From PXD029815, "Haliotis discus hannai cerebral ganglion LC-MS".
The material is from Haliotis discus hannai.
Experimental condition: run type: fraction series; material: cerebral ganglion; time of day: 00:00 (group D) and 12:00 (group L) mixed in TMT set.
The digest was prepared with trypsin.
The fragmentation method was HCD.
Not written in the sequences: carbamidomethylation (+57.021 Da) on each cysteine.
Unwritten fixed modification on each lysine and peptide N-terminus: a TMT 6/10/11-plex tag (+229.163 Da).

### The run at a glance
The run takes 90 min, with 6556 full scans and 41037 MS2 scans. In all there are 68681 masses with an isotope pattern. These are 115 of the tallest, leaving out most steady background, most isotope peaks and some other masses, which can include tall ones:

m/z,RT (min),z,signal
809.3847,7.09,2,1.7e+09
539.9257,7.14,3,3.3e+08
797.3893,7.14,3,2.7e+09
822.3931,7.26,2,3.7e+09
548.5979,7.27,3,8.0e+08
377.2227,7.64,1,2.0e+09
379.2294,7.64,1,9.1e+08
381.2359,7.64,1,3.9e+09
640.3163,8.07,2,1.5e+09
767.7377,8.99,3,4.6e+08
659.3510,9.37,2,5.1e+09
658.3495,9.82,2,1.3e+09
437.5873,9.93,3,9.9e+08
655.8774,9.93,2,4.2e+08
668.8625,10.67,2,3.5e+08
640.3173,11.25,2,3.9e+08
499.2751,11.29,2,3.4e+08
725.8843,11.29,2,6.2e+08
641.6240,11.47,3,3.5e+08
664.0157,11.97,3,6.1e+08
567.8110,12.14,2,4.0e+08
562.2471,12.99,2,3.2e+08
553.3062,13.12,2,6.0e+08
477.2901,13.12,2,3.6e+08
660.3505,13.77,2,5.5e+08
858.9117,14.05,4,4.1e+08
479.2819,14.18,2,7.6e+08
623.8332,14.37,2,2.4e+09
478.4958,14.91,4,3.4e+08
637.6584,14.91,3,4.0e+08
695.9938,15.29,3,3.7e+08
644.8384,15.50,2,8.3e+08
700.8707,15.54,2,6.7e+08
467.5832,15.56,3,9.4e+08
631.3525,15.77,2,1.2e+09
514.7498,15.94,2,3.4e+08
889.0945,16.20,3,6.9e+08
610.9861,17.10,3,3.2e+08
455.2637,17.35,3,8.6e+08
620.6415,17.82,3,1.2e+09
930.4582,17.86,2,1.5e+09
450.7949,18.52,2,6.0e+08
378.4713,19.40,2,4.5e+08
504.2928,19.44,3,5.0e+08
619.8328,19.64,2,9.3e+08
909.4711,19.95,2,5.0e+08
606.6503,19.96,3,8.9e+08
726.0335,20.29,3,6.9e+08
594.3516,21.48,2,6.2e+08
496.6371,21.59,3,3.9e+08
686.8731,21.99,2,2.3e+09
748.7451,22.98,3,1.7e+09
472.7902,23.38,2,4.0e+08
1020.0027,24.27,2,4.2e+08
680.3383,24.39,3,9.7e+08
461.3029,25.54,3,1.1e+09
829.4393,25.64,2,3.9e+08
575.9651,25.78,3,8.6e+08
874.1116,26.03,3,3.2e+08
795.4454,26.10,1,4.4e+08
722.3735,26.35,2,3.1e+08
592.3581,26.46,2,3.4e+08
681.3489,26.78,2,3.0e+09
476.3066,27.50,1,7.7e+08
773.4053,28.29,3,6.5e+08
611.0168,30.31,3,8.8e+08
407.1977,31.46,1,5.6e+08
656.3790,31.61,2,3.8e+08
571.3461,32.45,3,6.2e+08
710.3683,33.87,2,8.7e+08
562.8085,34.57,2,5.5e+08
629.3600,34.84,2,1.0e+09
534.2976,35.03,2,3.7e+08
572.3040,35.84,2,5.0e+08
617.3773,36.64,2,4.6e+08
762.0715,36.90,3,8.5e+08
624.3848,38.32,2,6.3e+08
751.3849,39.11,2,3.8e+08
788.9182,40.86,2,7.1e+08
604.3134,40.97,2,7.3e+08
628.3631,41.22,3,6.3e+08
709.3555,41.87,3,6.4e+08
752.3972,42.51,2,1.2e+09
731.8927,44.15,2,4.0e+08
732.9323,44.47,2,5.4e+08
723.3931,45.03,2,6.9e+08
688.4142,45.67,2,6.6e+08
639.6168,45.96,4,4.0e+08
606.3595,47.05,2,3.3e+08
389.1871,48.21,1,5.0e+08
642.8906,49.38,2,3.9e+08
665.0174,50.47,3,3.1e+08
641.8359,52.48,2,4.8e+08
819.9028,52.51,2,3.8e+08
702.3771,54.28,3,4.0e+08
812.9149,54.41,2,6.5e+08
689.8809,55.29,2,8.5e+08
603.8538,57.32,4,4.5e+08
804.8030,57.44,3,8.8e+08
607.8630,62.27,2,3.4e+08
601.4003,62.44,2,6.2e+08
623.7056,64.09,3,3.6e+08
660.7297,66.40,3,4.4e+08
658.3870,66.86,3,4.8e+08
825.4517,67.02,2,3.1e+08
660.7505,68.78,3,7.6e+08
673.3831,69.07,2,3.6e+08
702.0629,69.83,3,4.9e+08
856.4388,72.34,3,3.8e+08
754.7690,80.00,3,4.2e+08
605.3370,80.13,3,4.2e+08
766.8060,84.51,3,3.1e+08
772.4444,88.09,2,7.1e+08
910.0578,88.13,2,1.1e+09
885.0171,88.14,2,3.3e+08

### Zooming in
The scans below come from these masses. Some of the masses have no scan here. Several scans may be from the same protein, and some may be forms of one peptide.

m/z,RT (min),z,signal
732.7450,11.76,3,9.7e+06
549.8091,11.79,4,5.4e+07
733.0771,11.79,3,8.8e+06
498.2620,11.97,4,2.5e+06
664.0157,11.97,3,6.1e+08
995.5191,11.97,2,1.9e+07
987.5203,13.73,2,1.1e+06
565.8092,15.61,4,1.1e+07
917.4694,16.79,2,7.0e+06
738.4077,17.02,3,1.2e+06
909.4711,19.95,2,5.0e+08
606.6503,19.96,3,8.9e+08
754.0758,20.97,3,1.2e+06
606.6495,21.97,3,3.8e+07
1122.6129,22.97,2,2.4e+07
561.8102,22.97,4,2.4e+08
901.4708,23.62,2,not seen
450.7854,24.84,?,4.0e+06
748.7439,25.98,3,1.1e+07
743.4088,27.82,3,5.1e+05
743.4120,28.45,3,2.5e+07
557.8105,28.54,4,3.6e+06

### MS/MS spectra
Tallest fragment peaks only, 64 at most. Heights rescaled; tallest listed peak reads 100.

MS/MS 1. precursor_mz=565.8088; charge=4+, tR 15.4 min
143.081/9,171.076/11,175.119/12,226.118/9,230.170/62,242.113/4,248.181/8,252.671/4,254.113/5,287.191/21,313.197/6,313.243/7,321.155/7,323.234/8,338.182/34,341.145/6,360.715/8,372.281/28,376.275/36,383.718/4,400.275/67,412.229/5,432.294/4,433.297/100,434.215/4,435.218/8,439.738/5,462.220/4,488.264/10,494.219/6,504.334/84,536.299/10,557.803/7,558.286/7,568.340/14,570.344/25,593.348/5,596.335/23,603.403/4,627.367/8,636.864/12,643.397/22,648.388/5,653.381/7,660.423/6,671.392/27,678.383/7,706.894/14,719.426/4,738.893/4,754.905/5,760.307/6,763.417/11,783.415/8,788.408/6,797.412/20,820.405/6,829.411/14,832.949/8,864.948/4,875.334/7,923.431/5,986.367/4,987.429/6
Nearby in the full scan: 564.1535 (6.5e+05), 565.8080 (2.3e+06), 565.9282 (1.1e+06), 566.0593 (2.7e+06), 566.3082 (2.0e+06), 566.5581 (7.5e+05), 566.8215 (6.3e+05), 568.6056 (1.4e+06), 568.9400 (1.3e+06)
Fragment annotation:
376.275	y1 +K
433.297	y2 +G
504.334	y3 +A
252.671	y3^2+
603.403	y4 +V
660.423	y5 +G
593.348	y11^2+
636.864	y12^2+ +S
738.893	y14^2+ +GM[+15.9949]
287.191	b1 +G
400.275	b2 +L
570.344	b4 +P[+15.9949]G
671.392	b5 +T
829.411	b16^2+
643.397	y5-NH3
706.894	y14-CH4SO^2+
653.381	b5-H2O
820.405	b16-H2O^2+
372.281	a2
143.081	AA internal
171.076	P[+15.9949]G internal
242.113	P[+15.9949]GA internal
230.170	tag ion
Top candidate: GLP[+15.9949]GTP[+15.9949]GM[+15.9949]SGRP[+15.9949]GAAGVAGK
Confidence: likely, 75%

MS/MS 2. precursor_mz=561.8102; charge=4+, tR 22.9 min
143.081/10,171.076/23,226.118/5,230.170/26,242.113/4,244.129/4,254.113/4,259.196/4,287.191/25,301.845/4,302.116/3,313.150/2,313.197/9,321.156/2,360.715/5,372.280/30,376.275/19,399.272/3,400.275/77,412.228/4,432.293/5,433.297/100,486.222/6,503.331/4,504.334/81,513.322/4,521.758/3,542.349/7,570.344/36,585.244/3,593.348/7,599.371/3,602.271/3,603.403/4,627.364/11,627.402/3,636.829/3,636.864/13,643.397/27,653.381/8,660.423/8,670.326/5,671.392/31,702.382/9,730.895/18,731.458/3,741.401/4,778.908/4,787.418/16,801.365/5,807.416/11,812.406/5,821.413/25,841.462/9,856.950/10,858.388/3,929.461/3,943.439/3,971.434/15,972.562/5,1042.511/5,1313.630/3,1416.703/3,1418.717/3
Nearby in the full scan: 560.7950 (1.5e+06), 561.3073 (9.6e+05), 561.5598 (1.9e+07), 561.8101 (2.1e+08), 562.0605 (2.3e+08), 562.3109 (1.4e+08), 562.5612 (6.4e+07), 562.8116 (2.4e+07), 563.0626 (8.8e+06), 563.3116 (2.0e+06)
Fragment annotation:
376.275	y1 +K
433.297	y2 +G
504.334	y3 +A
603.403	y4 +V
660.423	y5 +G
731.458	y6 +A
972.562	y9 +P[+15.9949]GA
593.348	y11^2+ +GR
636.864	y12^2+ +S
702.382	y13^2+ +M
730.895	y14^2+ +G
787.418	y15^2+ +P[+15.9949]
287.191	b1 +G
400.275	b2 +L
513.322	b3 +P[+15.9949]
570.344	b4 +G
671.392	b5 +T
841.462	b7 +P[+15.9949]G
636.829	b11^2+
821.413	b16^2+
643.397	y5-NH3
778.908	y15-NH3^2+
653.381	b5-H2O
812.406	b16-H2O^2+
259.196	a1
372.280	a2
542.349	a4
143.081	AA internal
171.076	P[+15.9949]G internal
242.113	P[+15.9949]GA internal
302.116	P[+15.9949]GM internal
313.150	P[+15.9949]GAA internal
602.271	P[+15.9949]GMSGR internal
230.170	tag ion
Top candidate: GLP[+15.9949]GTP[+15.9949]GMSGRP[+15.9949]GAAGVAGK
Confidence: likely, 75%

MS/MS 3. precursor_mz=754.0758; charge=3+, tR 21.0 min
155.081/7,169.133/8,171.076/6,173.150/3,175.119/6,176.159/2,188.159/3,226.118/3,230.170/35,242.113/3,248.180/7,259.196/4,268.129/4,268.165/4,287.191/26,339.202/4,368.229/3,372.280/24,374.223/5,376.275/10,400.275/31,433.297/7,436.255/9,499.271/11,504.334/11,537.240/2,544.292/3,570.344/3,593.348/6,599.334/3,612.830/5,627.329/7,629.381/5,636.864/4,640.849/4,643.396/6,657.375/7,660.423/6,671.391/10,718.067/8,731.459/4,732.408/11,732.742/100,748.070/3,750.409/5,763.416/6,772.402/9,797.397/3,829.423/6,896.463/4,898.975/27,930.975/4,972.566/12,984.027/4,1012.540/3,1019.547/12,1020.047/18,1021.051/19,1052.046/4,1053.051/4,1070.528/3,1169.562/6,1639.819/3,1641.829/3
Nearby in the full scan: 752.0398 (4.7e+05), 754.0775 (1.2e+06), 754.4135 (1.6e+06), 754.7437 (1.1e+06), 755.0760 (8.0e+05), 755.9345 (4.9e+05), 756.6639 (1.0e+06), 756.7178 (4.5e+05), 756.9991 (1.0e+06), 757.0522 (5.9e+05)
Fragment annotation:
376.275	y1 +K
433.297	y2 +G
504.334	y3 +A
660.423	y5 +GV
731.459	y6 +A
972.566	y9 +P[+15.9949]GA
593.348	y11^2+ +GR
636.864	y12^2+ +S
930.975	y18^2+
287.191	b1 +G
400.275	b2 +L
570.344	b4 +P[+15.9949]G
671.391	b5 +T
643.396	y5-NH3
898.975	y18-CH4SO^2+
259.196	a1
372.280	a2
732.742	p-CH4SO^3+
748.070	p-H2O^3+
242.113	P[+15.9949]GA internal
230.170	tag ion
Top candidate: GLP[+15.9949]GTP[+15.9949]GM[+15.9949]SGRP[+15.9949]GAAGVAGK
Confidence: likely, 75%

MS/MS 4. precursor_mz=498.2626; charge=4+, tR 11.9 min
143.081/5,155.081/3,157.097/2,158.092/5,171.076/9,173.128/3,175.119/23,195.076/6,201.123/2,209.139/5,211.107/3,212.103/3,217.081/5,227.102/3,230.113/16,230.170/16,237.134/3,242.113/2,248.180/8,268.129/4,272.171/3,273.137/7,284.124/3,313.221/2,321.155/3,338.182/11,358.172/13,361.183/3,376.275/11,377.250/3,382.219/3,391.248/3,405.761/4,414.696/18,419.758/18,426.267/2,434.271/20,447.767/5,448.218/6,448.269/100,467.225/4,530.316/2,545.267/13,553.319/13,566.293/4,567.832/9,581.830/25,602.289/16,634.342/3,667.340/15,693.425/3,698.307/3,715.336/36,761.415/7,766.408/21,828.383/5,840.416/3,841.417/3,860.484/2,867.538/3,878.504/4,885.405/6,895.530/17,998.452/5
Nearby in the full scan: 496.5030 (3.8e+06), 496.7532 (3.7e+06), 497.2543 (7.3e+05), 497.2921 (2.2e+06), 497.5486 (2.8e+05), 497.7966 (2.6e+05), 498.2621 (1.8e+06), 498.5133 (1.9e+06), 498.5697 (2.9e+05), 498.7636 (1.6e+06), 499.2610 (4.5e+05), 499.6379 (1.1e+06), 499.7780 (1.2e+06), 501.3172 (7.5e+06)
Fragment annotation:
175.119	y1 +R
361.183	y3 +GE
448.218	y4 +S
545.267	y5 +P
273.137	y5^2+
602.289	y6 +G
715.336	y7 +P[+15.9949]
358.172	y7^2+
828.383	y8 +P[+15.9949]
414.696	y8^2+
885.405	y9 +G
998.452	y10 +P[+15.9949]
391.248	b6^2+
419.758	b7^2+ +G
895.530	b8 +G
448.269	b8^2+
553.319	b10^2+ +PP[+15.9949]
581.830	b11^2+ +G
158.092	y1-NH3
698.307	y7-NH3
426.267	b2-NH3
693.425	b5-NH3
878.504	b8-NH3
867.538	a8
143.081	P[+15.9949]G-CO internal
155.081	GP internal
171.076	P[+15.9949]G internal
211.107	PP[+15.9949] internal
212.103	GGP internal
227.102	P[+15.9949]P[+15.9949] internal
242.113	GPS internal
268.129	GPP[+15.9949] internal
284.124	P[+15.9949]GP[+15.9949] internal
230.170	tag ion
Top candidate: RGPLGAGGPP[+15.9949]GP[+15.9949]P[+15.9949]GPSGER
Confidence: probable, 90%

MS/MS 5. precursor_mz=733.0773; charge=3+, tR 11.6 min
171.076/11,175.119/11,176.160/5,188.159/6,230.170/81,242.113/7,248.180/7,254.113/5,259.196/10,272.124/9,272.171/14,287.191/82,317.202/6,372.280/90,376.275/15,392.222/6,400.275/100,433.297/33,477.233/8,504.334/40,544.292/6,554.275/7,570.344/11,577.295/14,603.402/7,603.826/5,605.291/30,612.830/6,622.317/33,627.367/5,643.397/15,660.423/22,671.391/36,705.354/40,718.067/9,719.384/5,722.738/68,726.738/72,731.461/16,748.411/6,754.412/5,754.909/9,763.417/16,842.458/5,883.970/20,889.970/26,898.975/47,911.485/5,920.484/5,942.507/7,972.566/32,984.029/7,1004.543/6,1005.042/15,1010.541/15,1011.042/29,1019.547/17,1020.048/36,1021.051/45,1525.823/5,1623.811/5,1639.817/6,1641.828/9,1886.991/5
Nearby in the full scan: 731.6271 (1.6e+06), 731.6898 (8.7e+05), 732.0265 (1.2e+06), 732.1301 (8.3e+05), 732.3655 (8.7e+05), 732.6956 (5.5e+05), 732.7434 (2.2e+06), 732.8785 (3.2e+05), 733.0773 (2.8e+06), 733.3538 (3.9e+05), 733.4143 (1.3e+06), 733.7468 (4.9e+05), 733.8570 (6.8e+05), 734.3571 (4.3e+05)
Fragment annotation:
376.275	y1 +K
433.297	y2 +G
504.334	y3 +A
603.402	y4 +V
660.423	y5 +G
731.461	y6 +A
287.191	b1 +G
400.275	b2 +L
643.397	y5-NH3
259.196	a1
372.280	a2
726.738	p-H2O^3+
230.170	tag ion
Top candidate: GLPGTPGMSGRPGAAGVAGK picked at isotope +1
Confidence: probable, 85%

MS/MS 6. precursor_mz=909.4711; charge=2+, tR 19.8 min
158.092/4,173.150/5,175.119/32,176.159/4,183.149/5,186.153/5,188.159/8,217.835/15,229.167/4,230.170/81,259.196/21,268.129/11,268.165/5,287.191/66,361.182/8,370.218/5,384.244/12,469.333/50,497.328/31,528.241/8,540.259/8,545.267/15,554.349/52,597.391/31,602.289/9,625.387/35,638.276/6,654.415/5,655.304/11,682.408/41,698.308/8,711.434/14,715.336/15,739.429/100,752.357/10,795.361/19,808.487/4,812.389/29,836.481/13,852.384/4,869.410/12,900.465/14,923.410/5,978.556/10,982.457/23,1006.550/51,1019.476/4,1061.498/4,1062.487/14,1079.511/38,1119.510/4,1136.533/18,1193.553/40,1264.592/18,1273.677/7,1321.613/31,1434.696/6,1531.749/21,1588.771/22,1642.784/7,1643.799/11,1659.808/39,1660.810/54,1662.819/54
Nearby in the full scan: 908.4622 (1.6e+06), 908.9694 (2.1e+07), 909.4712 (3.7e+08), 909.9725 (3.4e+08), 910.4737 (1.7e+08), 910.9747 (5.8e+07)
Relative to scan 4, this peptide measures about 172.09 Da lighter. Shared peaks include that scan's y1, y3, y5, y6 and y7.
Fragment annotation:
175.119	y1 +R
361.182	y3 +GE
545.267	y5 +PS
602.289	y6 +G
715.336	y7 +P[+15.9949]
812.389	y8 +P
869.410	y9 +G
982.457	y10 +P[+15.9949]
1079.511	y11 +P
540.259	y11^2+
1136.533	y12 +G
1193.553	y13 +G
1264.592	y14 +A
1321.613	y15 +G
1434.696	y16 +L
1531.749	y17 +P
287.191	b1 +G
384.244	b2 +P
497.328	b3 +L
554.349	b4 +G
625.387	b5 +A
682.408	b6 +G
739.429	b7 +G
836.481	b8 +P
1006.550	b10 +P[+15.9949]G
1273.677	b13 +PP[+15.9949]G
158.092	y1-NH3
528.241	y5-NH3
698.308	y7-NH3
795.361	y8-NH3
852.384	y9-NH3
1061.498	y11-H2O
1062.487	y11-NH3
1119.510	y12-NH3
259.196	a1
469.333	a3
597.391	a5
654.415	a6
711.434	a7
808.487	a8
978.556	a10
900.465	p-H2O^2+
268.129	GPP[+15.9949] internal
268.165	PLG internal
230.170	tag ion
Top candidate: GPLGAGGPP[+15.9949]GPP[+15.9949]GPSGER
Confidence: probable, 90%

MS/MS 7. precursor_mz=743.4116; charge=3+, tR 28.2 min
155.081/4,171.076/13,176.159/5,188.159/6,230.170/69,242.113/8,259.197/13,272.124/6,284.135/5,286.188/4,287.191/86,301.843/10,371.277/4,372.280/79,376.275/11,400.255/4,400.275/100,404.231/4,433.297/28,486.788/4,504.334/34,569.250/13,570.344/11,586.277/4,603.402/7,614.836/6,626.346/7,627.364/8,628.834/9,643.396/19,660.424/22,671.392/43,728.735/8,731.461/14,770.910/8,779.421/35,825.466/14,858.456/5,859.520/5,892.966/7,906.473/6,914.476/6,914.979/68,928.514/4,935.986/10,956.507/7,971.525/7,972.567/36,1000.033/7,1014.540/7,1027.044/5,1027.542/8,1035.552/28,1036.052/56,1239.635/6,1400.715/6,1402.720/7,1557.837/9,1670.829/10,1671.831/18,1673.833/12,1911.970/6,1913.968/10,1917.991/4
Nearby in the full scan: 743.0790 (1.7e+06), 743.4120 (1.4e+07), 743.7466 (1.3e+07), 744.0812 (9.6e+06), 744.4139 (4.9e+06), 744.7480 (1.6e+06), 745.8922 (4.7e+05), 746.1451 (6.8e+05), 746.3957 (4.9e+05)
Fragment annotation:
376.275	y1 +K
433.297	y2 +G
504.334	y3 +A
603.402	y4 +V
660.424	y5 +G
731.461	y6 +A
859.520	y8 +GA
972.567	y9 +P[+15.9949]
486.788	y9^2+
1557.837	y15
779.421	y15^2+
858.456	y17^2+ +GT
914.979	y18^2+ +P[+15.9949]
971.525	y19^2+ +L
287.191	b1 +G
400.275	b2 +L
570.344	b4 +P[+15.9949]G
671.392	b5 +T
825.466	b7 +PG
956.507	b8 +M
628.834	b11^2+ +SGR
643.396	y5-NH3
770.910	y15-NH3^2+
906.473	y18-NH3^2+
1239.635	b11-NH3
259.197	a1
372.280	a2
928.514	a8
155.081	PG internal
171.076	P[+15.9949]G internal
242.113	P[+15.9949]GA internal
272.124	P[+15.9949]GT internal
586.277	PGMSGR internal
230.170	tag ion
Top candidate: GLP[+15.9949]GTPGMSGRP[+15.9949]GAAGVAGK
Confidence: probable, 90%

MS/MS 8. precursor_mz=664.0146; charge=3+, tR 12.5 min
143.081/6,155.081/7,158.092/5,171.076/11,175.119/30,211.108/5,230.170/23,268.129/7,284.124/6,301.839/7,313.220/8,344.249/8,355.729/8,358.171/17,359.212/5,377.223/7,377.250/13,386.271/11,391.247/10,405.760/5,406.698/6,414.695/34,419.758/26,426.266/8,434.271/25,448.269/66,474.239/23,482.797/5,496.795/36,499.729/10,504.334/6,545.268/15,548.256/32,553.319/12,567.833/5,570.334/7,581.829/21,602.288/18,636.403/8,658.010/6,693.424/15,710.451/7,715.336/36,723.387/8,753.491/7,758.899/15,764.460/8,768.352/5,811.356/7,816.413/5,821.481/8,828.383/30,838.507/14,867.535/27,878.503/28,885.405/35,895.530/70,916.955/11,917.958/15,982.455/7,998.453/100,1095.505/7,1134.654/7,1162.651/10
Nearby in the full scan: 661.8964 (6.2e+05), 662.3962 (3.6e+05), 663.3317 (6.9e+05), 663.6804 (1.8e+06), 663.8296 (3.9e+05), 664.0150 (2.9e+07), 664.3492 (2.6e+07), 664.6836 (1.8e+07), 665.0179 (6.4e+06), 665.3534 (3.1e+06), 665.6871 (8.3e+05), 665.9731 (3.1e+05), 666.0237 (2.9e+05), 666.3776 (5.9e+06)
Same neutral mass as scan 4, at another charge. The peaks in common include that scan's y5, y6, y7, y7^2+, y8, y8^2+, y9 and y10.
Fragment annotation:
175.119	y1 +R
545.268	y5
602.288	y6 +G
715.336	y7 +P[+15.9949]
358.171	y7^2+
828.383	y8 +P[+15.9949]
414.695	y8^2+
885.405	y9 +G
998.453	y10 +P[+15.9949]
499.729	y10^2+
1095.505	y11 +P
548.256	y11^2+
386.271	b1 +R
710.451	b5
355.729	b5^2+
391.247	b6^2+ +A
838.507	b7 +G
419.758	b7^2+
895.530	b8 +G
448.269	b8^2+
496.795	b9^2+ +P
553.319	b10^2+ +P[+15.9949]
1162.651	b11 +G
581.829	b11^2+
723.387	b14^2+ +P[+15.9949]P[+15.9949]G
158.092	y1-NH3
811.356	y8-NH3
426.266	b2-NH3
636.403	b4-NH3
693.424	b5-NH3
764.460	b6-NH3
821.481	b7-NH3
878.503	b8-NH3
867.535	a8
1134.654	a11
658.010	p-H2O^3+
143.081	P[+15.9949]G-CO internal
155.081	GP internal
171.076	P[+15.9949]G internal
211.108	PP[+15.9949] internal
268.129	GPP[+15.9949] internal
284.124	P[+15.9949]GP[+15.9949] internal
230.170	tag ion
Top candidate: RGPLGAGGPP[+15.9949]GP[+15.9949]P[+15.9949]GPSGER
Confidence: probable, 90%

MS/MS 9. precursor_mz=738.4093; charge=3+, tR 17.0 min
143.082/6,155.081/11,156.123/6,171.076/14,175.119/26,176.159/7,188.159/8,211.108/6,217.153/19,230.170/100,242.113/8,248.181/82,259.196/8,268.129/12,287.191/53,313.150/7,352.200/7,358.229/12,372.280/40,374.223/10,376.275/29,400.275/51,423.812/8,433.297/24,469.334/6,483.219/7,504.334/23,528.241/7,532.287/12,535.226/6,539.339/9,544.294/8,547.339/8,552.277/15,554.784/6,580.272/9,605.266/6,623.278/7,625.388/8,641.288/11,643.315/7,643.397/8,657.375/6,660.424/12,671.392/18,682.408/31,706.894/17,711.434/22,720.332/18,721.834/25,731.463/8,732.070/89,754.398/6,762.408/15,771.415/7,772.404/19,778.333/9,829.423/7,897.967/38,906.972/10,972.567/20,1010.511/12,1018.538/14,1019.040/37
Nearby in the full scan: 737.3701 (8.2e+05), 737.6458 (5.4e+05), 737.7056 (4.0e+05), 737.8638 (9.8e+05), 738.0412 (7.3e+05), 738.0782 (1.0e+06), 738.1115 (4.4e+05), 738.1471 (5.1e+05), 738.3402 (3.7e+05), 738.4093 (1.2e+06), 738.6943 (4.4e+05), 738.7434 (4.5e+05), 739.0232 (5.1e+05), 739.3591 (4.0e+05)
Fragment annotation:
376.275	y1 +K
433.297	y2 +G
217.153	y2^2+
504.334	y3 +A
660.424	y5 +GV
731.463	y6 +A
287.191	b1 +G
400.275	b2 +L
671.392	b5 +P[+15.9949]GT
643.397	y5-NH3
259.196	a1
372.280	a2
732.070	p-H2O^3+
313.150	GTPG internal
230.170	tag ion
Top candidate: GLP[+15.9949]GTPGMSGRPGAAGVAGK picked at isotope +1
Confidence: unlikely, 35%
Competing matches: GLPGTPGMSGRP[+15.9949]GAAGVAGK picked at isotope +1 [unlikely, 5%]
The fragments leave the site open.

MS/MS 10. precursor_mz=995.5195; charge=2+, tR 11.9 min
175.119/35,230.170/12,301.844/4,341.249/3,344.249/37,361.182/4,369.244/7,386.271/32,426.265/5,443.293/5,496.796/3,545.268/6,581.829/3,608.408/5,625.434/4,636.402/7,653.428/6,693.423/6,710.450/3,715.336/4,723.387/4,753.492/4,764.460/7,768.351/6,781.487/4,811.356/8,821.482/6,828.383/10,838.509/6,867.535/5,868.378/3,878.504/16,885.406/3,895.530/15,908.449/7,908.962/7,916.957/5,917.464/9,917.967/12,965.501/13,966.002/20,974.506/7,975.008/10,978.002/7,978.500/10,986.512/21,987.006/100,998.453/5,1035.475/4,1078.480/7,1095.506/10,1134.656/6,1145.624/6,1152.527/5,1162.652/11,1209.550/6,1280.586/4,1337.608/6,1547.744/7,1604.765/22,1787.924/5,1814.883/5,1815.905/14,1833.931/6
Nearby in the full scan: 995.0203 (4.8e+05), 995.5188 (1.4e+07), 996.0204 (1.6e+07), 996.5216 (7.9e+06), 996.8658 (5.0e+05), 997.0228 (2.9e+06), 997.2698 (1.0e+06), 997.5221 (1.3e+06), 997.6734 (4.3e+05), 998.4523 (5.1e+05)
Same neutral mass as scan 8, in a different charge state. Recurring here: scan 8's b14^2+, y1, y5, y7, y8, y9, y10 and y11.
Fragment annotation:
175.119	y1 +R
361.182	y3 +GE
545.268	y5 +PS
715.336	y7 +P[+15.9949]G
828.383	y8 +P[+15.9949]
885.406	y9 +G
998.453	y10 +P[+15.9949]
1095.506	y11 +P
1152.527	y12 +G
1209.550	y13 +G
1280.586	y14 +A
1337.608	y15 +G
1547.744	y17 +PL
1604.765	y18 +G
386.271	b1 +R
443.293	b2 +G
653.428	b4 +PL
710.450	b5 +G
781.487	b6 +A
838.509	b7 +G
895.530	b8 +G
496.796	b9^2+ +P
1162.652	b11 +P[+15.9949]G
581.829	b11^2+
723.387	b14^2+ +P[+15.9949]P[+15.9949]G
1815.905	b18
811.356	y8-NH3
868.378	y9-NH3
1078.480	y11-NH3
426.265	b2-NH3
636.402	b4-NH3
693.423	b5-NH3
764.460	b6-NH3
821.482	b7-NH3
878.504	b8-NH3
1145.624	b11-NH3
625.434	a4
753.492	a6
867.535	a8
1134.656	a11
1787.924	a18
986.512	p-H2O^2+
987.006	p-NH3^2+
230.170	tag ion
Top candidate: RGPLGAGGPP[+15.9949]GP[+15.9949]P[+15.9949]GPSGER
Confidence: likely, 75%

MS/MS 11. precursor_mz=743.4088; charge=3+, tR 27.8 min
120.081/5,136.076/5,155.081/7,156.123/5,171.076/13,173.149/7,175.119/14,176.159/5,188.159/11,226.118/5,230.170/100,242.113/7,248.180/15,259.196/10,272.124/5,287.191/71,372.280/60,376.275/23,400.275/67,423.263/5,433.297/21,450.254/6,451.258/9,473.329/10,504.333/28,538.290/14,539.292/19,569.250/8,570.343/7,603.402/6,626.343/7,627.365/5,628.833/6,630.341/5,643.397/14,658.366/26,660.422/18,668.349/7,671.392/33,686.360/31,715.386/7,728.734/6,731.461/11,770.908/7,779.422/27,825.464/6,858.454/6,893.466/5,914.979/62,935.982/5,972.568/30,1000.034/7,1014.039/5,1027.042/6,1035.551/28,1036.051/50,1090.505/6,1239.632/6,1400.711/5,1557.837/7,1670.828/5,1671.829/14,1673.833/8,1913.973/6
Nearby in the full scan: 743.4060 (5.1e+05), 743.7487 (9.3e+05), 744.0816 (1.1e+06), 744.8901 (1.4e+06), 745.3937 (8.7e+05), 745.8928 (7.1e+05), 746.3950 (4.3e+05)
Fragment annotation:
376.275	y1 +K
433.297	y2 +G
504.333	y3 +A
603.402	y4 +V
660.422	y5 +G
731.461	y6 +A
972.568	y9 +P[+15.9949]GA
1557.837	y15
779.422	y15^2+
858.454	y17^2+ +GT
914.979	y18^2+ +P[+15.9949]
287.191	b1 +G
400.275	b2 +L
570.343	b4 +P[+15.9949]G
671.392	b5 +T
825.464	b7 +PG
628.833	b11^2+
643.397	y5-NH3
770.908	y15-NH3^2+
1239.632	b11-NH3
259.196	a1
372.280	a2
155.081	PG internal
171.076	P[+15.9949]G internal
242.113	P[+15.9949]GA internal
272.124	P[+15.9949]GT internal
230.170	tag ion
Top candidate: GLP[+15.9949]GTPGMSGRP[+15.9949]GAAGVAGK
Confidence: possible, 40%

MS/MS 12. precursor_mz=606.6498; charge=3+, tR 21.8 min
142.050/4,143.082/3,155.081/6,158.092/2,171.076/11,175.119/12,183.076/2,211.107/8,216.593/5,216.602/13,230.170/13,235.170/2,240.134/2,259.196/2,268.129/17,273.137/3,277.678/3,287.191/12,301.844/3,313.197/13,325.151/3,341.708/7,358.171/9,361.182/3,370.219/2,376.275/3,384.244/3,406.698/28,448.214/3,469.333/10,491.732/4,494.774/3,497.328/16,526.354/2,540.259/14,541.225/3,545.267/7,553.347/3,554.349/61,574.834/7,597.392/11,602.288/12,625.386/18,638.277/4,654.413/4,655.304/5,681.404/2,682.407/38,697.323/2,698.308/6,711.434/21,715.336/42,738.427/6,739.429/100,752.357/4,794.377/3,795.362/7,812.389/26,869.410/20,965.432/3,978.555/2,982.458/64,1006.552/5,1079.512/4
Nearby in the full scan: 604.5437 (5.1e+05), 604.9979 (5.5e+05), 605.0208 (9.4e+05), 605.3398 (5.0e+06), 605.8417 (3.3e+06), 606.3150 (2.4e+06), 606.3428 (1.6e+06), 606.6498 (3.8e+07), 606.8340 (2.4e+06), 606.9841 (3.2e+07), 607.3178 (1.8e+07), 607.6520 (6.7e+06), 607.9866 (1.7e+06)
The same neutral mass as scan 6, at another charge, but 2 min later. The peaks in common include scan 6's y5, y6, y7, y8, y9, y10, y11 and y11^2+.
Fragment annotation:
175.119	y1 +R
361.182	y3 +GE
448.214	y4 +S
545.267	y5 +P
273.137	y5^2+
602.288	y6 +G
715.336	y7 +P[+15.9949]
358.171	y7^2+
812.389	y8 +P
406.698	y8^2+
869.410	y9 +G
982.458	y10 +P[+15.9949]
491.732	y10^2+
1079.512	y11 +P
540.259	y11^2+
287.191	b1 +G
384.244	b2 +P
497.328	b3 +L
554.349	b4 +G
625.386	b5 +A
682.407	b6 +G
739.429	b7 +G
1006.552	b10 +PP[+15.9949]G
158.092	y1-NH3
697.323	y7-H2O
698.308	y7-NH3
794.377	y8-H2O
795.362	y8-NH3
965.432	y10-NH3
259.196	a1
469.333	a3
526.354	a4
597.392	a5
654.413	a6
711.434	a7
978.555	a10
143.082	P[+15.9949]G-CO internal
155.081	GP internal
171.076	P[+15.9949]G internal
211.107	PP[+15.9949] internal
268.129	GPP[+15.9949] internal
325.151	GGPP[+15.9949] internal
541.225	P[+15.9949]GPSGE internal
230.170	tag ion
Top candidate: GPLGAGGPP[+15.9949]GPP[+15.9949]GPSGER
Confidence: probable, 90%

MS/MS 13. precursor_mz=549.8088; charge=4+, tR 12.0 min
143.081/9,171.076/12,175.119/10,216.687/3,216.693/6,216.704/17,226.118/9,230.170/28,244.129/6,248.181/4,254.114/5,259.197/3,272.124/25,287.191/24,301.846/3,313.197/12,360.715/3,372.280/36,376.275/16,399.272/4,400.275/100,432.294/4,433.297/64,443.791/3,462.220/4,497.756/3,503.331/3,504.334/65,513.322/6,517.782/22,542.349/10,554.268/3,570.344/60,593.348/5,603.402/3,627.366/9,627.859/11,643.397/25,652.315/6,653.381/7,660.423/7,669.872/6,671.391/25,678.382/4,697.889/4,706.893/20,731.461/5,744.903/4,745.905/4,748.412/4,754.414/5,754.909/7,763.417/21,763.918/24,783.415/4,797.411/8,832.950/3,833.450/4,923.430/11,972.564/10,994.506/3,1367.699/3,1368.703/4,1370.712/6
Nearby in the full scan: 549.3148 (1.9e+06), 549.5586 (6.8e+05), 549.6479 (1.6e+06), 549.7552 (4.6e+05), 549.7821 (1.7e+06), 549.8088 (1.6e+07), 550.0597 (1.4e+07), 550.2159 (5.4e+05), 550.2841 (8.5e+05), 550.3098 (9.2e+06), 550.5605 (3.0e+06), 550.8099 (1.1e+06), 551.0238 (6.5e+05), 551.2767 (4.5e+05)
Relative to scan 7, the neutral mass is about 32.01 Da lighter. Shared peaks include that scan's b1, b2, y1, y2, y3, y4, y5 and y6.
Fragment annotation:
376.275	y1 +K
433.297	y2 +G
504.334	y3 +A
603.402	y4 +V
660.423	y5 +G
731.461	y6 +A
287.191	b1 +G
400.275	b2 +L
643.397	y5-NH3
259.197	a1
372.280	a2
143.081	AA internal
226.118	PGA internal
230.170	tag ion
Top candidate: GLPGTPGMSGRPGAAGVAGK
Confidence: probable, 90%

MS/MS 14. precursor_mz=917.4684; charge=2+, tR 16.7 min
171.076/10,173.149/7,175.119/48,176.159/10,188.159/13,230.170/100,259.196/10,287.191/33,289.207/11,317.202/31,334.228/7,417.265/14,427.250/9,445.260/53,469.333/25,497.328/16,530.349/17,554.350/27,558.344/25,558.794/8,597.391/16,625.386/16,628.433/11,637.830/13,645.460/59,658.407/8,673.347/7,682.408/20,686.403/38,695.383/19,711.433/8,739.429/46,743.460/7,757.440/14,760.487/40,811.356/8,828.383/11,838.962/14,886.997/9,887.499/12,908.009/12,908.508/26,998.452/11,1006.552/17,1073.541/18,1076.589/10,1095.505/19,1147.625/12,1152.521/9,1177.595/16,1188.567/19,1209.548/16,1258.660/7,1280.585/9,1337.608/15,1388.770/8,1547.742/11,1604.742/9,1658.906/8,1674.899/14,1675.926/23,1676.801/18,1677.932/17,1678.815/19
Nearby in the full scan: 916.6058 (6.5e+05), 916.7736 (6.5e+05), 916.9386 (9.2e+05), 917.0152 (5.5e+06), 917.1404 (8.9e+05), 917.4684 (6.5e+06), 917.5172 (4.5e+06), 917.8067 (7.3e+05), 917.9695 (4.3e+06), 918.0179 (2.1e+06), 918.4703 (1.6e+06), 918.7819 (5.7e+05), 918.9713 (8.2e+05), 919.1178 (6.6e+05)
Fragment annotation:
175.119	y1 +R
828.383	y8
998.452	y10 +P[+15.9949]G
1095.505	y11 +P
1152.521	y12 +G
1209.548	y13 +G
1280.585	y14 +A
1337.608	y15 +G
1547.742	y17 +PL
287.191	b1 +G
497.328	b3 +PL
554.350	b4 +G
625.386	b5 +A
682.408	b6 +G
739.429	b7 +G
1006.552	b10 +PP[+15.9949]G
811.356	y8-NH3
259.196	a1
469.333	a3
597.391	a5
711.433	a7
230.170	tag ion
Top candidate: GPLGAGGPP[+15.9949]GP[+15.9949]P[+15.9949]GPSGER
Confidence: unlikely, 35%
Competing matches: GPLGAGGPP[+15.9949]GPP[+15.9949]GP[+15.9949]SGER [unlikely, 35%]
The fragments leave the site open.

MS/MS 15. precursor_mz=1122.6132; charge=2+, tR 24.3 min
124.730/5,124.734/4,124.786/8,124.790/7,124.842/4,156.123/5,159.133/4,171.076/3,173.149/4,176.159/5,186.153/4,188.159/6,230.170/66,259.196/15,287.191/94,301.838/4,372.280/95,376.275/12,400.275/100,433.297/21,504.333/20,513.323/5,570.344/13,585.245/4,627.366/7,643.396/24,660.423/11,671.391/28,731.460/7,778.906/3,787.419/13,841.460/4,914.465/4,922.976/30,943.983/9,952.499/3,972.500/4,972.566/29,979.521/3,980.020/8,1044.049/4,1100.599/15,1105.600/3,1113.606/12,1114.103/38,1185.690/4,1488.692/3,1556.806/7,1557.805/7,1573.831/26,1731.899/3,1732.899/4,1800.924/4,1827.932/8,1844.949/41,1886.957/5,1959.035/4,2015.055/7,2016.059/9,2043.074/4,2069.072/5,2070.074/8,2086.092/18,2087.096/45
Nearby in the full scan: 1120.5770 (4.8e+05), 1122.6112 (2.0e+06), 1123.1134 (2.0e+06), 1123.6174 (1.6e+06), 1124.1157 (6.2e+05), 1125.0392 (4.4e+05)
Against scan 7, the neutral mass is about 16.00 Da heavier. Recurring here: scan 7's b4, b5, y1, y2, y3, y5, y6 and y9. Shifted by that mass, divided by the ion's charge: that scan's b7 to 841.460, b8 to 972.500, y15 to 1573.831, y15^2+ to 787.419, y18^2+ to 922.976.
Fragment annotation:
376.275	y1 +K
433.297	y2 +G
504.333	y3 +A
660.423	y5 +GV
731.460	y6 +A
972.566	y9 +P[+15.9949]GA
1185.690	y11 +GR
1573.831	y15
787.419	y15^2+
1731.899	y17 +GT
1844.949	y18 +P[+15.9949]
922.976	y18^2+
979.521	y19^2+ +L
287.191	b1 +G
400.275	b2 +L
513.323	b3 +P[+15.9949]
570.344	b4 +G
671.391	b5 +T
841.460	b7 +P[+15.9949]G
972.500	b8 +M
643.396	y5-NH3
1556.806	y15-NH3
778.906	y15-NH3^2+
1827.932	y18-NH3
914.465	y18-NH3^2+
259.196	a1
372.280	a2
1113.606	p-H2O^2+
1114.103	p-NH3^2+
171.076	P[+15.9949]G internal
230.170	tag ion
1557.805	y15-NH3 M+1
1732.899	y17 M+1
Top candidate: GLP[+15.9949]GTP[+15.9949]GMSGRP[+15.9949]GAAGVAGK
Confidence: likely, 75%

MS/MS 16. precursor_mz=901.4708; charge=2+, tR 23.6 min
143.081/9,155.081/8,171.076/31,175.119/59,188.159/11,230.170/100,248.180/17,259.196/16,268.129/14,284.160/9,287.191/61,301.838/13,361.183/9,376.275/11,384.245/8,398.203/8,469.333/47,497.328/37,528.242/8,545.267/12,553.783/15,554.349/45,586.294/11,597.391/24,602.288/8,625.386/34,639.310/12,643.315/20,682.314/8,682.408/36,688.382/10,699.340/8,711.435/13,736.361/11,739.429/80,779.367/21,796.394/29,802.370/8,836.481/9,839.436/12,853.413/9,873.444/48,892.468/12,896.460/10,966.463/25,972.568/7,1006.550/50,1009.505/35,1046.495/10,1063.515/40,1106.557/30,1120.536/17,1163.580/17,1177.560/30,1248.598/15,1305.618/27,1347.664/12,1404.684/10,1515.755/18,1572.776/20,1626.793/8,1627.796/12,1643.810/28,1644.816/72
Compared with scan 12, the neutral mass is about 16.00 Da lighter. Shared peaks include that scan's b5, b6, b7, b10, y1, y3, y5 and y6. Moved by the same mass: that scan's y7 to 699.340, y8 to 796.394, y9 to 853.413, y10 to 966.463, y11 to 1063.515.
Fragment annotation:
175.119	y1 +R
361.183	y3 +GE
545.267	y5 +PS
602.288	y6 +G
699.340	y7 +P
796.394	y8 +P
853.413	y9 +G
966.463	y10 +P[+15.9949]
1063.515	y11 +P
1120.536	y12 +G
1177.560	y13 +G
1248.598	y14 +A
1305.618	y15 +G
1515.755	y17 +PL
287.191	b1 +G
384.245	b2 +P
497.328	b3 +L
554.349	b4 +G
625.386	b5 +A
682.408	b6 +G
739.429	b7 +G
836.481	b8 +P
1006.550	b10 +P[+15.9949]G
528.242	y5-NH3
682.314	y7-NH3
779.367	y8-NH3
1046.495	y11-NH3
259.196	a1
469.333	a3
597.391	a5
711.435	a7
892.468	p-H2O^2+
143.081	P[+15.9949]G-CO internal
155.081	GP internal
171.076	P[+15.9949]G internal
268.129	GPP[+15.9949] internal
230.170	tag ion
Top candidate: GPLGAGGPP[+15.9949]GPPGPSGER
Confidence: probable, 90%

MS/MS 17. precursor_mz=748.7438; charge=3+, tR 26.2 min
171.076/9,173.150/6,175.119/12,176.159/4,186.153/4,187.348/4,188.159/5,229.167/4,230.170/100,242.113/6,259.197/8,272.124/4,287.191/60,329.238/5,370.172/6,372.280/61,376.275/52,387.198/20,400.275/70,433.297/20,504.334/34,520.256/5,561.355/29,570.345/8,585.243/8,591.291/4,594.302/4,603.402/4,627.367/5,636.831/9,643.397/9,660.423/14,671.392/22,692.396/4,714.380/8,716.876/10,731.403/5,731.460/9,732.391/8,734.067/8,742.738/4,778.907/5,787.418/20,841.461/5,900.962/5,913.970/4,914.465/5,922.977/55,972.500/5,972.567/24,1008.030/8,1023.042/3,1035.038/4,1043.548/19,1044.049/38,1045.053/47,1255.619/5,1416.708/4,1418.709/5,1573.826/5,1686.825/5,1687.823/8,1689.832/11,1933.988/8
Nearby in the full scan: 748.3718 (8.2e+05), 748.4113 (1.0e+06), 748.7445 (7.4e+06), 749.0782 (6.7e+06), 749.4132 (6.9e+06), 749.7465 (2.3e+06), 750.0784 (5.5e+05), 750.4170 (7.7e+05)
Against scan 7, the neutral mass is about 16.00 Da heavier. The peaks in common include that scan's b5, y1, y2, y3, y4, y5, y6 and y9. Shifted by that mass, divided by the ion's charge: that scan's b7 to 841.461, b8 to 972.500, b11^2+ to 636.831, y15 to 1573.826, y15^2+ to 787.418.
Fragment annotation:
376.275	y1 +K
433.297	y2 +G
504.334	y3 +A
603.402	y4 +V
660.423	y5 +G
731.460	y6 +A
972.567	y9 +P[+15.9949]GA
1573.826	y15
787.418	y15^2+
922.977	y18^2+ +P[+15.9949]GT
287.191	b1 +G
400.275	b2 +L
570.345	b4 +P[+15.9949]G
671.392	b5 +T
841.461	b7 +P[+15.9949]G
972.500	b8 +M
636.831	b11^2+ +SGR
643.397	y5-NH3
778.907	y15-NH3^2+
913.970	y18-H2O^2+
914.465	y18-NH3^2+
1255.619	b11-NH3
259.197	a1
372.280	a2
742.738	p-H2O^3+
171.076	P[+15.9949]G internal
242.113	P[+15.9949]GA internal
272.124	P[+15.9949]GT internal
370.172	P[+15.9949]GAAG internal
230.170	tag ion
Top candidate: GLP[+15.9949]GTP[+15.9949]GMSGRP[+15.9949]GAAGVAGK
Confidence: likely, 75%

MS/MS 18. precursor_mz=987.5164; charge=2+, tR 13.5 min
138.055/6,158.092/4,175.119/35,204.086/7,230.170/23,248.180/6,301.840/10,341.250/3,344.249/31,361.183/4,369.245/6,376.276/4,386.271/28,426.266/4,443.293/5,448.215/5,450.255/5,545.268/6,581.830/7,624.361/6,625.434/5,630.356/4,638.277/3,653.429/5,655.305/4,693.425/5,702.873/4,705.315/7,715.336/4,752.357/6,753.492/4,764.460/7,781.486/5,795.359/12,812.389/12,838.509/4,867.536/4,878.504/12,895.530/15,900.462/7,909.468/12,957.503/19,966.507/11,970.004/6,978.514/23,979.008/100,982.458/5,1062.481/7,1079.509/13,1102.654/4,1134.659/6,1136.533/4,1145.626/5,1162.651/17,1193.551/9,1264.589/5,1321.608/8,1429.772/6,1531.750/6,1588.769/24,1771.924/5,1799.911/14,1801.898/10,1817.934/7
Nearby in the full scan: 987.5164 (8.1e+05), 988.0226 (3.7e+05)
Fragment annotation:
175.119	y1 +R
361.183	y3 +GE
448.215	y4 +S
545.268	y5 +P
715.336	y7 +P[+15.9949]G
812.389	y8 +P
982.458	y10 +P[+15.9949]G
1079.509	y11 +P
1136.533	y12 +G
1193.551	y13 +G
1264.589	y14 +A
1321.608	y15 +G
1531.750	y17 +PL
1588.769	y18 +G
386.271	b1 +R
443.293	b2 +G
653.429	b4 +PL
781.486	b6 +GA
838.509	b7 +G
895.530	b8 +G
1162.651	b11 +PP[+15.9949]G
581.830	b11^2+
630.356	b12^2+ +P
1429.772	b14 +P[+15.9949]G
1799.911	b18
900.462	b18^2+
158.092	y1-NH3
795.359	y8-NH3
1062.481	y11-NH3
426.266	b2-NH3
693.425	b5-NH3
764.460	b6-NH3
878.504	b8-NH3
1145.626	b11-NH3
625.434	a4
753.492	a6
867.536	a8
1134.659	a11
1771.924	a18
978.514	p-H2O^2+
979.008	p-NH3^2+
230.170	tag ion
Top candidate: RGPLGAGGPP[+15.9949]GPP[+15.9949]GPSGER
Confidence: possible, 40%

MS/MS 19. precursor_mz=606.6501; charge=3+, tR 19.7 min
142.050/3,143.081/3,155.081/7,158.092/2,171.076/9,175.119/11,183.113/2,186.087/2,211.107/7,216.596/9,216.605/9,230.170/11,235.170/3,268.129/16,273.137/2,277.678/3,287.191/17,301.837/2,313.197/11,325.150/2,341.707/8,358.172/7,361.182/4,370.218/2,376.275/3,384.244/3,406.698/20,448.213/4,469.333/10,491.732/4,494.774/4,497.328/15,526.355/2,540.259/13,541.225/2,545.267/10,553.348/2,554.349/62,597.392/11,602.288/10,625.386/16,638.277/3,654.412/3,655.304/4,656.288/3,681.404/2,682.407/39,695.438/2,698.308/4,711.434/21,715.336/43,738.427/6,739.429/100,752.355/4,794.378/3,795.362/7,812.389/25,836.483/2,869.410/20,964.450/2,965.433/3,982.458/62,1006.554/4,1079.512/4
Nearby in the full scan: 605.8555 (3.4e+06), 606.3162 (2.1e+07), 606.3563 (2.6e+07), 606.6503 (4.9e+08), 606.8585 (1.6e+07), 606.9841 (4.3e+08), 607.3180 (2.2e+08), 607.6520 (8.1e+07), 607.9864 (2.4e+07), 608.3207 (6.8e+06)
Same neutral mass as scan 6, at another charge and at about the same time. Recurring here: scan 6's y5, y6, y7, y8, y9, y10, y11 and y11^2+.
Fragment annotation:
175.119	y1 +R
361.182	y3 +GE
448.213	y4 +S
545.267	y5 +P
273.137	y5^2+
602.288	y6 +G
715.336	y7 +P[+15.9949]
358.172	y7^2+
812.389	y8 +P
406.698	y8^2+
869.410	y9 +G
982.458	y10 +P[+15.9949]
491.732	y10^2+
1079.512	y11 +P
540.259	y11^2+
287.191	b1 +G
384.244	b2 +P
497.328	b3 +L
554.349	b4 +G
625.386	b5 +A
682.407	b6 +G
739.429	b7 +G
836.483	b8 +P
1006.554	b10 +P[+15.9949]G
158.092	y1-NH3
698.308	y7-NH3
794.378	y8-H2O
795.362	y8-NH3
964.450	y10-H2O
965.433	y10-NH3
469.333	a3
526.355	a4
597.392	a5
654.412	a6
711.434	a7
143.081	P[+15.9949]G-CO internal
155.081	GP internal
171.076	P[+15.9949]G internal
183.113	PP[+15.9949]-CO internal
186.087	GAG internal
211.107	PP[+15.9949] internal
268.129	GPP[+15.9949] internal
325.150	GGPP[+15.9949] internal
541.225	P[+15.9949]GPSGE internal
230.170	tag ion
Top candidate: GPLGAGGPP[+15.9949]GPP[+15.9949]GPSGER
Confidence: probable, 90%

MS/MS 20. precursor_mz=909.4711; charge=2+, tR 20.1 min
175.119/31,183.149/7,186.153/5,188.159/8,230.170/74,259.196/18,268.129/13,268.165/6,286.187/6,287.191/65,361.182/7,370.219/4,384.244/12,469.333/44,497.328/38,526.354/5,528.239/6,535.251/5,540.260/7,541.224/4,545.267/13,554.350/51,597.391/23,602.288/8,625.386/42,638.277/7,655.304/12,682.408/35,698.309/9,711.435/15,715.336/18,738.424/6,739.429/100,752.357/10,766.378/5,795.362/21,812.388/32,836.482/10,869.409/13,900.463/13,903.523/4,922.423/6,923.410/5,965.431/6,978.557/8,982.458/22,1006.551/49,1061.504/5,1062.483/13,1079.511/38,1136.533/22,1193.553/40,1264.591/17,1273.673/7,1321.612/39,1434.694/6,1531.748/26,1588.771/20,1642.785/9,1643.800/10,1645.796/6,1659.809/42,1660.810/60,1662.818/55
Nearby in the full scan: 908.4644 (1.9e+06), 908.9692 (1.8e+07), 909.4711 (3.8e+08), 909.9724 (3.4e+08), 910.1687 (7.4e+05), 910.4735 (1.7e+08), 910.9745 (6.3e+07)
Same precursor as scan 6 and at about the same time. The peaks in common include scan 6's y11, y11^2+, y12, y13, y14, y15, y16 and y17.
Fragment annotation:
175.119	y1 +R
361.182	y3 +GE
545.267	y5 +PS
602.288	y6 +G
715.336	y7 +P[+15.9949]
812.388	y8 +P
869.409	y9 +G
982.458	y10 +P[+15.9949]
1079.511	y11 +P
540.260	y11^2+
1136.533	y12 +G
1193.553	y13 +G
1264.591	y14 +A
1321.612	y15 +G
1434.694	y16 +L
1531.748	y17 +P
766.378	y17^2+
287.191	b1 +G
384.244	b2 +P
497.328	b3 +L
554.350	b4 +G
625.386	b5 +A
682.408	b6 +G
739.429	b7 +G
836.482	b8 +P
1006.551	b10 +P[+15.9949]G
1273.673	b13 +PP[+15.9949]G
528.239	y5-NH3
698.309	y7-NH3
795.362	y8-NH3
965.431	y10-NH3
1061.504	y11-H2O
1062.483	y11-NH3
259.196	a1
469.333	a3
526.354	a4
597.391	a5
711.435	a7
978.557	a10
900.463	p-H2O^2+
268.129	GPP[+15.9949] internal
268.165	PLG internal
535.251	PP[+15.9949]GPP[+15.9949]G internal
541.224	P[+15.9949]GPSGE internal
230.170	tag ion
Top candidate: GPLGAGGPP[+15.9949]GPP[+15.9949]GPSGER
Confidence: probable, 90%

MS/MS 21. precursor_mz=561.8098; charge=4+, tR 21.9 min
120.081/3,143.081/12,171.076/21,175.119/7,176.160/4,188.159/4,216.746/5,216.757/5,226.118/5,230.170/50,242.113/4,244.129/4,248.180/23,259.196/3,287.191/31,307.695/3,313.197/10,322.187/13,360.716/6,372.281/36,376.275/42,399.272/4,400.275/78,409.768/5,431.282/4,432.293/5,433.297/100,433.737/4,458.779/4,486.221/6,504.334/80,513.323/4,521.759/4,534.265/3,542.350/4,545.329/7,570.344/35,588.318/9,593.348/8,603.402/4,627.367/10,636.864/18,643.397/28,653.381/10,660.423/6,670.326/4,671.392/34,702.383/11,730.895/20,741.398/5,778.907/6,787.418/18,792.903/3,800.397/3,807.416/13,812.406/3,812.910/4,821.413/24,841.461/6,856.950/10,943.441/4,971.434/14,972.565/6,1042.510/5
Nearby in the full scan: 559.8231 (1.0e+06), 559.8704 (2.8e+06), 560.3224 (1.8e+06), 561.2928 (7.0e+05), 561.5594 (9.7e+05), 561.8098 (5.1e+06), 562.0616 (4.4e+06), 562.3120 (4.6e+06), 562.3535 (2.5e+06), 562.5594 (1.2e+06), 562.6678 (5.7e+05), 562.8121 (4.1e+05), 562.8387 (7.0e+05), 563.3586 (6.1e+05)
Relative to scan 7, this peptide measures about 16.00 Da heavier. Recurring here: that scan's b4, b5, y1, y2, y3, y4, y5 and y9. Moved by the same mass, divided by the ion's charge: scan 7's b7 to 841.461, y15^2+ to 787.418.
Fragment annotation:
376.275	y1 +K
433.297	y2 +G
504.334	y3 +A
603.402	y4 +V
660.423	y5 +G
972.565	y9
593.348	y11^2+ +GR
636.864	y12^2+ +S
702.383	y13^2+ +M
730.895	y14^2+ +G
787.418	y15^2+ +P[+15.9949]
287.191	b1 +G
400.275	b2 +L
513.323	b3 +P[+15.9949]
570.344	b4 +G
671.392	b5 +T
841.461	b7 +P[+15.9949]G
792.903	b15^2+
821.413	b16^2+ +G
643.397	y5-NH3
778.907	y15-NH3^2+
653.381	b5-H2O
812.406	b16-H2O^2+
259.196	a1
372.281	a2
542.350	a4
143.081	AA internal
171.076	P[+15.9949]G internal
242.113	P[+15.9949]GA internal
230.170	tag ion
812.910	b16-H2O^2+ M+1
Top candidate: GLP[+15.9949]GTP[+15.9949]GMSGRP[+15.9949]GAAGVAGK
Confidence: likely, 75%

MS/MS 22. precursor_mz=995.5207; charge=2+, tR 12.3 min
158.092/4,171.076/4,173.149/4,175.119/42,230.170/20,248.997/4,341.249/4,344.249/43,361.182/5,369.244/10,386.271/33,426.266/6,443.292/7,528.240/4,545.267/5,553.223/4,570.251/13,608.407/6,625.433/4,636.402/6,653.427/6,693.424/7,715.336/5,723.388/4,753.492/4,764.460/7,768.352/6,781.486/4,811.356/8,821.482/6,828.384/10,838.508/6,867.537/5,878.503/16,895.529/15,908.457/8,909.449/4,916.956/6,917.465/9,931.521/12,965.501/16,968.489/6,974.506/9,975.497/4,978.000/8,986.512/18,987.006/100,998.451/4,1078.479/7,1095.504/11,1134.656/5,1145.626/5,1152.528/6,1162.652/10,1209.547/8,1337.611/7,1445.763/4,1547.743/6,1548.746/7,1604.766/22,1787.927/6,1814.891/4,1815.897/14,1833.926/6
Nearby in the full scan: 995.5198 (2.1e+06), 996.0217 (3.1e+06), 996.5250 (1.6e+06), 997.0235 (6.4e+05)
Same neutral mass as scan 8, at another charge and at about the same time. Shared peaks include scan 8's b11, b14^2+, y1, y5, y7, y8, y10 and y11.
Fragment annotation:
175.119	y1 +R
361.182	y3 +GE
545.267	y5 +PS
715.336	y7 +P[+15.9949]G
828.384	y8 +P[+15.9949]
998.451	y10 +P[+15.9949]G
1095.504	y11 +P
1152.528	y12 +G
1209.547	y13 +G
1337.611	y15 +GA
1547.743	y17 +PL
1604.766	y18 +G
386.271	b1 +R
443.292	b2 +G
653.427	b4 +PL
781.486	b6 +GA
838.508	b7 +G
895.529	b8 +G
1162.652	b11 +PP[+15.9949]G
1445.763	b14 +P[+15.9949]P[+15.9949]G
723.388	b14^2+
908.457	b18^2+
158.092	y1-NH3
528.240	y5-NH3
811.356	y8-NH3
1078.479	y11-NH3
426.266	b2-NH3
636.402	b4-NH3
693.424	b5-NH3
764.460	b6-NH3
821.482	b7-NH3
878.503	b8-NH3
1145.626	b11-NH3
625.433	a4
753.492	a6
867.537	a8
1134.656	a11
986.512	p-H2O^2+
987.006	p-NH3^2+
171.076	P[+15.9949]G internal
230.170	tag ion
1548.746	y17 M+1
Top candidate: RGPLGAGGPP[+15.9949]GP[+15.9949]P[+15.9949]GPSGER
Confidence: likely, 75%

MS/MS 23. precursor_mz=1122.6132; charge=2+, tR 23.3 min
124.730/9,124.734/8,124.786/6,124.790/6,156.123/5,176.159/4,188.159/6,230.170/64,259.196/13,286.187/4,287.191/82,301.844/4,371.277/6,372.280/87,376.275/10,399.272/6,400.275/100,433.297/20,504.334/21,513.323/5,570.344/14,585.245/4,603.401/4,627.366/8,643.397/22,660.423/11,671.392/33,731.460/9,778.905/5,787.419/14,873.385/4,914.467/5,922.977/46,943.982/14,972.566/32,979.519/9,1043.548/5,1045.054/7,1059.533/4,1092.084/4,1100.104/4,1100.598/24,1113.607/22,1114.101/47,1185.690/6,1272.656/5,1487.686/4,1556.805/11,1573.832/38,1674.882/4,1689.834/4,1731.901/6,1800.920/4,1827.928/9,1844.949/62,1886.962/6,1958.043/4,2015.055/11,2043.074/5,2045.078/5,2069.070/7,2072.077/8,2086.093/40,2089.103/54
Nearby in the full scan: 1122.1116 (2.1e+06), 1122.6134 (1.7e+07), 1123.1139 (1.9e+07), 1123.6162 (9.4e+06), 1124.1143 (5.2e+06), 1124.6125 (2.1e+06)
Relative to scan 7, this peptide measures about 16.00 Da heavier. The peaks in common include scan 7's b5, y1, y2, y3, y4, y5, y6 and y9. Moved by the same mass, divided by the ion's charge: that scan's y15 to 1573.832, y15^2+ to 787.419, y18^2+ to 922.977, y19^2+ to 979.519.
Fragment annotation:
376.275	y1 +K
433.297	y2 +G
504.334	y3 +A
603.401	y4 +V
660.423	y5 +G
731.460	y6 +A
972.566	y9 +P[+15.9949]GA
1185.690	y11 +GR
1573.832	y15
787.419	y15^2+
1674.882	y16 +T
1731.901	y17 +G
1844.949	y18 +P[+15.9949]
922.977	y18^2+
1958.043	y19 +L
979.519	y19^2+
287.191	b1 +G
400.275	b2 +L
513.323	b3 +P[+15.9949]
570.344	b4 +G
671.392	b5 +T
1059.533	b9
1272.656	b11 +GR
643.397	y5-NH3
1556.805	y15-NH3
778.905	y15-NH3^2+
1827.928	y18-NH3
914.467	y18-NH3^2+
259.196	a1
372.280	a2
1113.607	p-H2O^2+
1114.101	p-NH3^2+
230.170	tag ion
Top candidate: GLP[+15.9949]GTP[+15.9949]GMSGRP[+15.9949]GAAGVAGK
Confidence: possible, 60%
Competing matches: GLP[+15.9949]GTPGM[+15.9949]SGRP[+15.9949]GAAGVAGK [unlikely, 15%]
The fragments leave the site open.

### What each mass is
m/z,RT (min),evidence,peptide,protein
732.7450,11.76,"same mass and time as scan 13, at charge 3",GLPGTPGMSGRPGAAGVAGK,Type I collagen (A0A3G1ZIU1)
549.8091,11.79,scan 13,GLPGTPGMSGRPGAAGVAGK,Type I collagen (A0A3G1ZIU1)
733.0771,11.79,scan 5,GLPGTPGMSGRPGAAGVAGK picked at isotope +1,Type I collagen (A0A3G1ZIU1)
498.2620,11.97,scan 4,RGPLGAGGPP[+15.9949]GP[+15.9949]P[+15.9949]GPSGER,Type I collagen (A0A3G1ZIU1)
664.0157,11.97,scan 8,RGPLGAGGPP[+15.9949]GP[+15.9949]P[+15.9949]GPSGER,Type I collagen (A0A3G1ZIU1)
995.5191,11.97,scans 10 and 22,RGPLGAGGPP[+15.9949]GP[+15.9949]P[+15.9949]GPSGER (uncertain),"Type I collagen (A0A3G1ZIU1), if the peptide is right"
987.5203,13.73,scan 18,RGPLGAGGPP[+15.9949]GPP[+15.9949]GPSGER (only a guess),"Type I collagen (A0A3G1ZIU1), if the peptide is right"
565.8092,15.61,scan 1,GLP[+15.9949]GTP[+15.9949]GM[+15.9949]SGRP[+15.9949]GAAGVAGK (uncertain),"Type I collagen (A0A3G1ZIU1), if the peptide is right"
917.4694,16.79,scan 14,GPLGAGGPP[+15.9949]GP[+15.9949]P[+15.9949]GPSGER (only a guess),"Type I collagen (A0A3G1ZIU1), if the peptide is right"
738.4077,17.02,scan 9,GLP[+15.9949]GTPGMSGRPGAAGVAGK picked at isotope +1 (only a guess),"Type I collagen (A0A3G1ZIU1), if the peptide is right"
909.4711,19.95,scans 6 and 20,GPLGAGGPP[+15.9949]GPP[+15.9949]GPSGER,Type I collagen (A0A3G1ZIU1)
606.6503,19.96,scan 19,GPLGAGGPP[+15.9949]GPP[+15.9949]GPSGER,Type I collagen (A0A3G1ZIU1)
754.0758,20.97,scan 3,GLP[+15.9949]GTP[+15.9949]GM[+15.9949]SGRP[+15.9949]GAAGVAGK (uncertain),"Type I collagen (A0A3G1ZIU1), if the peptide is right"
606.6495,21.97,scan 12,GPLGAGGPP[+15.9949]GPP[+15.9949]GPSGER,Type I collagen (A0A3G1ZIU1)
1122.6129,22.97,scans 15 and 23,GLP[+15.9949]GTP[+15.9949]GMSGRP[+15.9949]GAAGVAGK (uncertain),"Type I collagen (A0A3G1ZIU1), if the peptide is right"
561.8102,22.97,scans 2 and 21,GLP[+15.9949]GTP[+15.9949]GMSGRP[+15.9949]GAAGVAGK (uncertain),"Type I collagen (A0A3G1ZIU1), if the peptide is right"
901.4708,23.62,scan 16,GPLGAGGPP[+15.9949]GPPGPSGER,Type I collagen (A0A3G1ZIU1)
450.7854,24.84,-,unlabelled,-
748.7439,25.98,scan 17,GLP[+15.9949]GTP[+15.9949]GMSGRP[+15.9949]GAAGVAGK (uncertain),"Type I collagen (A0A3G1ZIU1), if the peptide is right"
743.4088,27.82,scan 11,GLP[+15.9949]GTPGMSGRP[+15.9949]GAAGVAGK (only a guess),"Type I collagen (A0A3G1ZIU1), if the peptide is right"
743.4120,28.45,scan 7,GLP[+15.9949]GTPGMSGRP[+15.9949]GAAGVAGK,Type I collagen (A0A3G1ZIU1)
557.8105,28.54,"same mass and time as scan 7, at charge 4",GLP[+15.9949]GTPGMSGRP[+15.9949]GAAGVAGK,Type I collagen (A0A3G1ZIU1)

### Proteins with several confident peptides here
- Scans 4, 5, 6, 7, 8, 12, 13, 16, 19 and 20: 3 peptides of Type I collagen (A0A3G1ZIU1, Haliotis discus). These scans cover residues 405-443 of its 1378 residues. Scans 1, 2, 3, 9, 10, 11, 14, 15, 17, 18, 21, 22 and 23 may belong here too.